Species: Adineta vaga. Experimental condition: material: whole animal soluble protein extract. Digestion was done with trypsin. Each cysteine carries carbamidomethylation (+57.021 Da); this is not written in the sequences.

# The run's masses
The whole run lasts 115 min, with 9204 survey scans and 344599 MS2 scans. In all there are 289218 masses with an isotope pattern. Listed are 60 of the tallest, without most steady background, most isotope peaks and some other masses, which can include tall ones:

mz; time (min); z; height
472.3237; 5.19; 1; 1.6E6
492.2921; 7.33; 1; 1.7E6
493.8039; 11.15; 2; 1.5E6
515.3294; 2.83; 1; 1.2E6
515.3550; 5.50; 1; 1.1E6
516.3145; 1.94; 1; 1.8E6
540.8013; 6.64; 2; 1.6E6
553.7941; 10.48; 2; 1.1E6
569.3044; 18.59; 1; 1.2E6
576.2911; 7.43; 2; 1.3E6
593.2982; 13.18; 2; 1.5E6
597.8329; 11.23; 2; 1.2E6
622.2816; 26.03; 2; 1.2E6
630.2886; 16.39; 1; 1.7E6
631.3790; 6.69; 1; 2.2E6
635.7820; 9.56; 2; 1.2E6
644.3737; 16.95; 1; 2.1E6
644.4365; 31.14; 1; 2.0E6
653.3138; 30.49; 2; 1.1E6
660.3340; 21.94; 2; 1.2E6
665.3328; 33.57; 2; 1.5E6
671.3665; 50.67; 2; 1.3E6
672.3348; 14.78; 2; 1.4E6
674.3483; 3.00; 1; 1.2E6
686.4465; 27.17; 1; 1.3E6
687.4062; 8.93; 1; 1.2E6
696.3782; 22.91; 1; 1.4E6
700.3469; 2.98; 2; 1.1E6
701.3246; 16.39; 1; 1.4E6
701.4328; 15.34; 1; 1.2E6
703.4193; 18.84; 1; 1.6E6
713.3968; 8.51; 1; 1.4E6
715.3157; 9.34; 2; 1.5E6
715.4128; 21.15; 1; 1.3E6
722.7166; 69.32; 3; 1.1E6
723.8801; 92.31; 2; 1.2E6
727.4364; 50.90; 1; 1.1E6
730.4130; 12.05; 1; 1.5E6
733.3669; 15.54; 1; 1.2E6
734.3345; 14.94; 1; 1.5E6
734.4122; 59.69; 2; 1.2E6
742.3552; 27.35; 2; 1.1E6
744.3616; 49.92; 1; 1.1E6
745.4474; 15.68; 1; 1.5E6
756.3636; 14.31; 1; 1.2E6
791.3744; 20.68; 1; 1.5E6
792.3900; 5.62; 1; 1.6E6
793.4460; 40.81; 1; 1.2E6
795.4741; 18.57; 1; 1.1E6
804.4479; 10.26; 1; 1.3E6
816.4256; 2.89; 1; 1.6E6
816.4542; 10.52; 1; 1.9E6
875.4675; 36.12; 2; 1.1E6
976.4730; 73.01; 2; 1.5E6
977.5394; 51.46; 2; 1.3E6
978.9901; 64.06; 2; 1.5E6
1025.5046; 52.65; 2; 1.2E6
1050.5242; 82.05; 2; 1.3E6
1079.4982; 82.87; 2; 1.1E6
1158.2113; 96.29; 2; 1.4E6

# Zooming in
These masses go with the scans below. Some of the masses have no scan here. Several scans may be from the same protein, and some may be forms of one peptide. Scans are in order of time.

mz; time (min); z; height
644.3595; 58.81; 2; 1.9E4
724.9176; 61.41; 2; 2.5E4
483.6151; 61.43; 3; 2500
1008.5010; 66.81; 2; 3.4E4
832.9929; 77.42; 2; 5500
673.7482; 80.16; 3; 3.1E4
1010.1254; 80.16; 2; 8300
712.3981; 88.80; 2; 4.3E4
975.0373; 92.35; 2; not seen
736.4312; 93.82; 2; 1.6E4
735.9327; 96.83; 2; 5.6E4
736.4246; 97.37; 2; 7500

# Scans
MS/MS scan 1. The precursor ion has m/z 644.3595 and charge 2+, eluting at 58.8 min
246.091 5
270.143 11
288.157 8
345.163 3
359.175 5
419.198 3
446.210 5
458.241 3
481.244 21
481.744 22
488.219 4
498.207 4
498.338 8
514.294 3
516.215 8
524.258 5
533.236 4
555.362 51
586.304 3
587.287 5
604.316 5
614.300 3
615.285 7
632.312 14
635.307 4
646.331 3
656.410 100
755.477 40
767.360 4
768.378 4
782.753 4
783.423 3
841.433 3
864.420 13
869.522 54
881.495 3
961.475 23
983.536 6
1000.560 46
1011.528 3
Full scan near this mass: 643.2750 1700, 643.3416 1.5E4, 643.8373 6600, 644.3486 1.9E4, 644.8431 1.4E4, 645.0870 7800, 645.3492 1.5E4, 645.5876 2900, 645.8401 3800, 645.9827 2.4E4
What each peak is: 498.338 y4; 555.362 y5; 656.410 y6; 755.477 y7; 869.522 y8; 1000.560 y9; 288.157 b3; 419.198 b4; 533.236 b5; 632.312 b6; 983.536 y9-NH3; 270.143 b3-H2O; 516.215 b5-NH3; 614.300 b6-H2O; 615.285 b6-NH3; 604.316 a6; 246.091 MN internal; 359.175 IMN internal; 446.210 SIMN internal; 458.241 IMNV internal
Call: SSIMNVTGPLIR
Conf.: almost certain
Protein: TOG domain-containing protein (XAT740_LOCUS32295, A0A815IIE7, Adineta ricciae)

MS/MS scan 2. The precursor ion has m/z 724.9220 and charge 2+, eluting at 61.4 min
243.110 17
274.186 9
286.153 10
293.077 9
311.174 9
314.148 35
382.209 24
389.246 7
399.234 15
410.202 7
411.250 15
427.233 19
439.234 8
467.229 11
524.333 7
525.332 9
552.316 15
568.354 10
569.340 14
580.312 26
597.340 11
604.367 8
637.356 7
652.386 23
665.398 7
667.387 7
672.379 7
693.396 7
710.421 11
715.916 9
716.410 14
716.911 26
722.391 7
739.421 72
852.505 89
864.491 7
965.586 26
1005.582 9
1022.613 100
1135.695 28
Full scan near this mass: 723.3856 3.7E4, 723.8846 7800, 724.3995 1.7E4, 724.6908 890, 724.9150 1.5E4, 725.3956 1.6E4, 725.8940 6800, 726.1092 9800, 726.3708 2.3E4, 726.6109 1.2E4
What each peak is: 274.186 y2; 411.250 y3; 524.333 y4; 652.386 y5; 739.421 y6; 852.505 y7; 965.586 y8; 1022.613 y9; 1135.695 y10; 568.354 y10²⁺; 243.110 b3; 314.148 b4; 427.233 b5; 597.340 b7; 710.421 b8; 722.391 y6-NH3; 1005.582 y9-NH3; 410.202 b5-NH3; 467.229 b6-NH3; 580.312 b7-NH3; 693.396 b8-NH3; 286.153 a4; 399.234 a5; 569.340 a7; 715.916 prec-H2O²⁺; 716.410 prec-NH3²⁺
Call: AGNALGLLSQIHVR
Conf.: almost certain
Protein: TOG domain-containing protein (XAT740_LOCUS32295, A0A815IIE7, Adineta ricciae)

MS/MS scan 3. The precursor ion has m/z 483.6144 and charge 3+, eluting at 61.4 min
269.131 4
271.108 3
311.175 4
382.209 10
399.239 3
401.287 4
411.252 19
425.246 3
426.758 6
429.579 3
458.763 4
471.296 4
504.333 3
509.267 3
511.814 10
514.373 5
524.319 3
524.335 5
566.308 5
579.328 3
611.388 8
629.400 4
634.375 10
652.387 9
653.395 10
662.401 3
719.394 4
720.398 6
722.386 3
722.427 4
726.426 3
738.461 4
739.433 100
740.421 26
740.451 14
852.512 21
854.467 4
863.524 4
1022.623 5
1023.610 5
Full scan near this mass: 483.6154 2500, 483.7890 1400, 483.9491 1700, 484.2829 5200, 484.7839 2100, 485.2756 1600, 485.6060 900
Same neutral mass as scan 2, in a different charge state and at about the same time. Shared peaks include scan 2's y3, y4, y5, y6, y7 and y9.
What each peak is: 411.252 y3; 524.335 y4; 652.387 y5; 739.433 y6; 852.512 y7; 426.758 y7²⁺; 1022.623 y9; 511.814 y9²⁺; 722.386 y6-NH3; 579.328 b7-H2O
Call: AGNALGLLSQIHVR
Conf.: highly likely
Protein: TOG domain-containing protein (XAT740_LOCUS32295, A0A815IIE7, Adineta ricciae)

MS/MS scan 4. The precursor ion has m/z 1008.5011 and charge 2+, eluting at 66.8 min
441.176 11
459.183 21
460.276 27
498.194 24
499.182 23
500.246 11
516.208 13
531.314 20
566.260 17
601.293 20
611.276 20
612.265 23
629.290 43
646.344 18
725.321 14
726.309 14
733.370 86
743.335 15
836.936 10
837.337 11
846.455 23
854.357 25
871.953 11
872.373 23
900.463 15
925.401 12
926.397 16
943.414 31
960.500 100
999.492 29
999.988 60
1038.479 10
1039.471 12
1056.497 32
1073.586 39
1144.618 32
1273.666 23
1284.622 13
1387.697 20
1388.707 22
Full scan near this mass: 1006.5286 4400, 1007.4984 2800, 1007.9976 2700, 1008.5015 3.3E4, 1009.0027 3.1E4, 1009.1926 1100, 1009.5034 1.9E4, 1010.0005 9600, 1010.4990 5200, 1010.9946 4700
What each peak is: 460.276 y4; 531.314 y5; 646.344 y6; 733.370 y7; 846.455 y8; 960.500 y9; 1073.586 y10; 1144.618 y11; 1273.666 y12; 1387.697 y13; 871.953 y17²⁺; 900.463 y18²⁺; 459.183 b5; 516.208 b6; 629.290 b7; 743.335 b8; 872.373 b9; 943.414 b10; 1056.497 b11; 441.176 b5-H2O; 498.194 b6-H2O; 499.182 b6-NH3; 611.276 b7-H2O; 612.265 b7-NH3; 725.321 b8-H2O; 726.309 b8-NH3; 854.357 b9-H2O; 925.401 b10-H2O; 926.397 b10-NH3; 1038.479 b11-H2O; 1039.471 b11-NH3; 601.293 a7; 999.492 prec-H2O²⁺; 999.988 prec-NH3²⁺; 1388.707 y13 13C
Call: ESGANGLNEAINLSDAEALK
Conf.: almost certain
Protein: TOG domain-containing protein (XAT740_LOCUS32295, A0A815IIE7, Adineta ricciae)

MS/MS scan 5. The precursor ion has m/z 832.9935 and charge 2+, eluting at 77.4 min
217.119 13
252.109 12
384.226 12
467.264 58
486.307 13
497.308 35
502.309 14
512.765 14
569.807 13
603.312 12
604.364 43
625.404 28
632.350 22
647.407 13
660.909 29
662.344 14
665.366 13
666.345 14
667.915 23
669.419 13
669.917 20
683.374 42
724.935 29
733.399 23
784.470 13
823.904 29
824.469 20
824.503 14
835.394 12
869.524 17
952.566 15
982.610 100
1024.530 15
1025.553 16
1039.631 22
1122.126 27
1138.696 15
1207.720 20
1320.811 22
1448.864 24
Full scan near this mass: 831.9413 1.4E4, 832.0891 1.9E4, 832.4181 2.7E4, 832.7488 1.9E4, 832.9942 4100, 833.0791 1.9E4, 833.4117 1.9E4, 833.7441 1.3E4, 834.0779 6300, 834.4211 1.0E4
What each peak is: 217.119 y2; 683.374 y6; 384.226 b4; 497.308 b5; 625.404 b6; 869.524 b8; 982.610 b9; 1207.720 b11; 604.364 b11²⁺; 1320.811 b12; 660.909 b12²⁺; 1448.864 b13; 724.935 b13²⁺; 665.366 y6-H2O; 666.345 y6-NH3; 467.264 PQLQ internal; 486.307 LKPF internal
Call: VGVQLKPFLPQLQPT
Conf.: almost certain
Protein: TOG domain-containing protein (XAT740_LOCUS32295, A0A815IIE7, Adineta ricciae)

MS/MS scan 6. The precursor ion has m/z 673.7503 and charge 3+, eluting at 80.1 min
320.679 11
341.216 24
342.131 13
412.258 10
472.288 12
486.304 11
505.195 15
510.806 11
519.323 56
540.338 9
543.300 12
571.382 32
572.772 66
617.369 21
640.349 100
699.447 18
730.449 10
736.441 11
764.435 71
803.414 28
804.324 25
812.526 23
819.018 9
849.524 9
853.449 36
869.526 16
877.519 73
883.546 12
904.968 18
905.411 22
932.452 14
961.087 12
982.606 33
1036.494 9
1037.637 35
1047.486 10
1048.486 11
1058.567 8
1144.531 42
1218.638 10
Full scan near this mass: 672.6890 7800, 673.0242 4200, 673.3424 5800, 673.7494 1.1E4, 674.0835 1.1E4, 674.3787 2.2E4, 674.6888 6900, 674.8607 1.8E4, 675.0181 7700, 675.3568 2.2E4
Compared with scan 5, this peptide measures about 354.26 Da heavier. Recurring here: that scan's b8 and b9. Moved by the same mass: scan 5's y2 to 571.382 (y5 here), y6 to 1037.637 (y9 here).
What each peak is: 571.382 y5; 699.447 y6; 812.526 y7; 1037.637 y9; 519.323 y9²⁺; 869.526 b8; 982.606 b9; 540.338 b10²⁺; 341.216 y6-H2O²⁺; 510.806 y9-NH3²⁺
Call: VGVQLKPFLPQLQPTLLK
Conf.: highly likely
Protein: TOG domain-containing protein (XAT740_LOCUS32295, A0A815IIE7, Adineta ricciae)
Likely also present: FKVELFLPDEYPMAPPK, charge 3, m/z 674.35; its peaks: 412.258 y4; 543.300 y5; 617.369 b5; 640.349 y6; 764.435 b6; 803.414 y7; 877.519 b7; 932.452 y8; 1047.486 y9; 1144.531 y10; 1218.638 b10

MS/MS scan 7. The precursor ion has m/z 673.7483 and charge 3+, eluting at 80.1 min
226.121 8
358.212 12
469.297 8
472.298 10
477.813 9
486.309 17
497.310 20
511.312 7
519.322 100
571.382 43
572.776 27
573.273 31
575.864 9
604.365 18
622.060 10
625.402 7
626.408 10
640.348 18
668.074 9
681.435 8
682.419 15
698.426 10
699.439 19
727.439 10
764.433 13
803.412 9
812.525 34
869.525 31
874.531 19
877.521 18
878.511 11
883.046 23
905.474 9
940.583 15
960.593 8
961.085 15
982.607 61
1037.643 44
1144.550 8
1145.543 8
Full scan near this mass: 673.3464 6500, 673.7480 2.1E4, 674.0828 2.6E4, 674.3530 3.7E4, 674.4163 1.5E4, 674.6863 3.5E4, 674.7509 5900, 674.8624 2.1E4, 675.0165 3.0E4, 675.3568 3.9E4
The same precursor as scan 6 and at about the same time. The peaks in common include that scan's b8, b9, y5, y6, y7, y9 and y9²⁺.
What each peak is: 571.382 y5; 699.439 y6; 812.525 y7; 940.583 y8; 1037.643 y9; 519.322 y9²⁺; 575.864 y10²⁺; 960.593 y17²⁺; 497.310 b5; 625.402 b6; 869.525 b8; 982.607 b9; 604.365 b11²⁺; 681.435 y6-H2O; 682.419 y6-NH3; 668.074 prec-NH3³⁺; 226.121 PQ internal; 358.212 PFL internal; 486.309 LKPF internal
Call: VGVQLKPFLPQLQPTLLK
Conf.: almost certain
Protein: TOG domain-containing protein (XAT740_LOCUS32295, A0A815IIE7, Adineta ricciae)
Likely also present: FKVELFLPDEYPMAPPK, charge 3, m/z 674.35; its peaks: 640.348 y6; 764.433 b6; 803.412 y7; 877.521 b7

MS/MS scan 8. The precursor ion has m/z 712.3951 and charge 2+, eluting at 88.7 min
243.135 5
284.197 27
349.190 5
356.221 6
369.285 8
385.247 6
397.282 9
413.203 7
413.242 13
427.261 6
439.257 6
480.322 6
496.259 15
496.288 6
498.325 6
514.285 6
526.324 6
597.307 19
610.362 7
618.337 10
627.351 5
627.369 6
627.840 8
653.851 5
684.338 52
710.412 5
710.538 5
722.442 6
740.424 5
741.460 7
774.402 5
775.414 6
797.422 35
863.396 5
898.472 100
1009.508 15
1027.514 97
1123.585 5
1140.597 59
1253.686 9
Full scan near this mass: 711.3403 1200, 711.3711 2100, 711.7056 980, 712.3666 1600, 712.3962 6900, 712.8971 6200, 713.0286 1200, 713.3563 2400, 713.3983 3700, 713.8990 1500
What each peak is: 349.190 y3; 496.259 y4; 597.307 y5; 684.338 y6; 797.422 y7; 898.472 y8; 1027.514 y9; 1140.597 y10; 1253.686 y11; 627.351 y11²⁺; 284.197 b3; 397.282 b4; 526.324 b5; 627.369 b6; 1009.508 y9-H2O; 618.337 y11-H2O²⁺; 653.851 y12-H2O²⁺; 722.442 b7-H2O; 369.285 a4; 243.135 LE internal; 356.221 ILE internal
Call: VAILETLSTFMAK
Conf.: almost certain
Protein: TOG domain-containing protein (XAT740_LOCUS32295, A0A815IIE7, Adineta ricciae)

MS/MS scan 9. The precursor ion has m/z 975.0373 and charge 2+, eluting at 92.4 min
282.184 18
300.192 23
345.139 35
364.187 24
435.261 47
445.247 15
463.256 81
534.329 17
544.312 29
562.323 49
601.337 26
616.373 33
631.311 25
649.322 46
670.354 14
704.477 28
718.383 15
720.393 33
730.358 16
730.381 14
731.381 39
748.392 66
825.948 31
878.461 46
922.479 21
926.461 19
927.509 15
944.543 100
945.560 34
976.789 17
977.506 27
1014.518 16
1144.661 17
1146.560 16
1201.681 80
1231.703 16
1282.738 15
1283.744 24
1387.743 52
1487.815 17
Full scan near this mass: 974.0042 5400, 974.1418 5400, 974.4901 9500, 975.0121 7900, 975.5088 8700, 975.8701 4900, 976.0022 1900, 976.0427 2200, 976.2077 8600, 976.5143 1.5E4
What each peak is: 616.373 y5; 731.381 y6; 878.461 y7; 1201.681 y10; 601.337 y10²⁺; 1387.743 y12; 300.192 b3; 463.256 b4; 562.323 b5; 748.392 b7; 282.184 b3-H2O; 445.247 b4-H2O; 544.312 b5-H2O; 730.381 b7-H2O; 435.261 a4; 534.329 a5; 720.393 a7; 364.187 SIY internal
Call: VSIYVGEPLIFDELVQK
Conf.: highly likely
Protein: Tafazzin family protein (BJG266_LOCUS39290, A0A816CN86, Adineta steineri)

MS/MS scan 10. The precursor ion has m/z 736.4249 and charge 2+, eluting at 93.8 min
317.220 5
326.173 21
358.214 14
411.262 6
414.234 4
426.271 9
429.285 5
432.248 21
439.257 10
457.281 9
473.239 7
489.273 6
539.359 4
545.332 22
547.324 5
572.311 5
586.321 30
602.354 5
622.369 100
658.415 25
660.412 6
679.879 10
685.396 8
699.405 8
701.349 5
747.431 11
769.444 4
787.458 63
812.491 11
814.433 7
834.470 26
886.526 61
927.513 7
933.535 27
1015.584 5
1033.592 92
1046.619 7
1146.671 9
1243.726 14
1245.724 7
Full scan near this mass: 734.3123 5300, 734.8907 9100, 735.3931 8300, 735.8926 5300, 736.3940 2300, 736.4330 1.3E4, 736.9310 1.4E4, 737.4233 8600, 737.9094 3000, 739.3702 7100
What each peak is: 317.220 y3; 432.248 y4; 545.332 y5; 658.415 y6; 787.458 y7; 886.526 y8; 1033.592 y9; 1146.671 y10; 1243.726 y11; 622.369 y11²⁺; 679.879 y12²⁺; 326.173 b3; 439.257 b4; 586.321 b5; 685.396 b6; 814.433 b7; 927.513 b8; 414.234 y4-H2O; 769.444 y7-H2O; 1015.584 y9-H2O; 411.262 a4; 358.214 PIF internal; 457.281 PIFV internal; 473.239 DPIF internal; 489.273 IFVE internal; 699.405 PIFVEL internal
Call: IDPIFVELLN[Deamidated]GLK
Conf.: almost certain
Protein: TOG domain-containing protein (XAT740_LOCUS32295, A0A815IIE7, Adineta ricciae)

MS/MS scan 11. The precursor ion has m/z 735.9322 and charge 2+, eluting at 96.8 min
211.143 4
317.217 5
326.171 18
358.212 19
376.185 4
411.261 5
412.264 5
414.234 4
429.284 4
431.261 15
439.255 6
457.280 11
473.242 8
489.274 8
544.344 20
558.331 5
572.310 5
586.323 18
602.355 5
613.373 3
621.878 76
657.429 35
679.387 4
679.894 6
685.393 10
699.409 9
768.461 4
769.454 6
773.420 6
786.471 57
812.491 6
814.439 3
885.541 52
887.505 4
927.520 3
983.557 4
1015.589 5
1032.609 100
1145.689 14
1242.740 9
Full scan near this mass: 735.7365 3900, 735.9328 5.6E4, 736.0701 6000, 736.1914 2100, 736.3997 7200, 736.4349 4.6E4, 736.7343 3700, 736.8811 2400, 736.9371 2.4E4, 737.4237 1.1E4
Compared with scan 10, the neutral mass is about 0.99 Da lighter. The peaks in common include that scan's b3, b4, b5, b6, b7, b8 and y3. Shifted by that mass: scan 10's y4 to 431.261, y5 to 544.344, y6 to 657.429, y7 to 786.471, y8 to 885.541.
What each peak is: 317.217 y3; 431.261 y4; 544.344 y5; 657.429 y6; 786.471 y7; 885.541 y8; 1032.609 y9; 1145.689 y10; 1242.740 y11; 621.878 y11²⁺; 679.387 y12²⁺; 326.171 b3; 439.255 b4; 586.323 b5; 685.393 b6; 814.439 b7; 927.520 b8; 414.234 y4-NH3; 768.461 y7-H2O; 769.454 y7-NH3; 1015.589 y9-NH3; 411.261 a4; 558.331 a5; 211.143 PI internal; 358.212 PIF internal; 376.185 FVE internal; 457.280 PIFV internal; 473.242 DPIF internal; 489.274 IFVE internal; 699.409 PIFVEL internal; 679.894 y12²⁺ 13C
Call: IDPIFVELLNGLK
Conf.: almost certain
Protein: TOG domain-containing protein (XAT740_LOCUS32295, A0A815IIE7, Adineta ricciae)

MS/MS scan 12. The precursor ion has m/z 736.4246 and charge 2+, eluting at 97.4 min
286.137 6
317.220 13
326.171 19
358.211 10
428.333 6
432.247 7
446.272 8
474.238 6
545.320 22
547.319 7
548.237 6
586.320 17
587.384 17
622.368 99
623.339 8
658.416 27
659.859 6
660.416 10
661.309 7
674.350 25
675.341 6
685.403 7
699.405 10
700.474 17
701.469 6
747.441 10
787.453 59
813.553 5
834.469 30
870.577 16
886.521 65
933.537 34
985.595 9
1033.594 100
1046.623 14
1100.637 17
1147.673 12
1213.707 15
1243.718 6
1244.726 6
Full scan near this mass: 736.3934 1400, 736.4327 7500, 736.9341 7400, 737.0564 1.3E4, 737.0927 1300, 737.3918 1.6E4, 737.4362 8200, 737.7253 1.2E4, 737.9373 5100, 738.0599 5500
The same precursor as scan 10, but 4 min later. Shared peaks include scan 10's y4, y5, y6, y7, y8, y9, y11 and y11²⁺.
What each peak is: 317.220 y3; 432.247 y4; 545.320 y5; 658.416 y6; 787.453 y7; 886.521 y8; 1033.594 y9; 1243.718 y11; 622.368 y11²⁺; 326.171 b3; 586.320 b5; 685.403 b6; 358.211 PIF internal; 699.405 PIFVEL internal; 1244.726 y11 13C
Call: IDPIFVELLN[Deamidated]GLK
Conf.: almost certain
Protein: TOG domain-containing protein (XAT740_LOCUS32295, A0A815IIE7, Adineta ricciae)

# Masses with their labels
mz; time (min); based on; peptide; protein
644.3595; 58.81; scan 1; SSIMNVTGPLIR; TOG domain-containing protein (A0A815IIE7)
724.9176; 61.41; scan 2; AGNALGLLSQIHVR; TOG domain-containing protein (A0A815IIE7)
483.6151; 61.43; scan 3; AGNALGLLSQIHVR; TOG domain-containing protein (A0A815IIE7)
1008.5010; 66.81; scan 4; ESGANGLNEAINLSDAEALK; TOG domain-containing protein (A0A815IIE7)
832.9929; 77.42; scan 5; VGVQLKPFLPQLQPT; TOG domain-containing protein (A0A815IIE7)
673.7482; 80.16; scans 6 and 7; VGVQLKPFLPQLQPTLLK; TOG domain-containing protein (A0A815IIE7)
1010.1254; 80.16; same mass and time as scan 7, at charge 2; VGVQLKPFLPQLQPTLLK; TOG domain-containing protein (A0A815IIE7)
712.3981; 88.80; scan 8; VAILETLSTFMAK; TOG domain-containing protein (A0A815IIE7)
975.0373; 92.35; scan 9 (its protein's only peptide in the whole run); VSIYVGEPLIFDELVQK; Tafazzin family protein (A0A816CN86) (rests on one peptide)
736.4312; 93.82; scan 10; IDPIFVELLN[Deamidated]GLK; TOG domain-containing protein (A0A815IIE7)
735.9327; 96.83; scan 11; IDPIFVELLNGLK; TOG domain-containing protein (A0A815IIE7)
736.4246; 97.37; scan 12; IDPIFVELLN[Deamidated]GLK; TOG domain-containing protein (A0A815IIE7)

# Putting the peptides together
- Scans 1, 2, 3, 4, 5, 6, 7, 8, 10, 11 and 12: 7 peptides of TOG domain-containing protein (XAT740_LOCUS32295, A0A815IIE7, Adineta ricciae). These scans cover residues 2258-2289, 2301-2331 and 2344-2370 of its 2434 residues.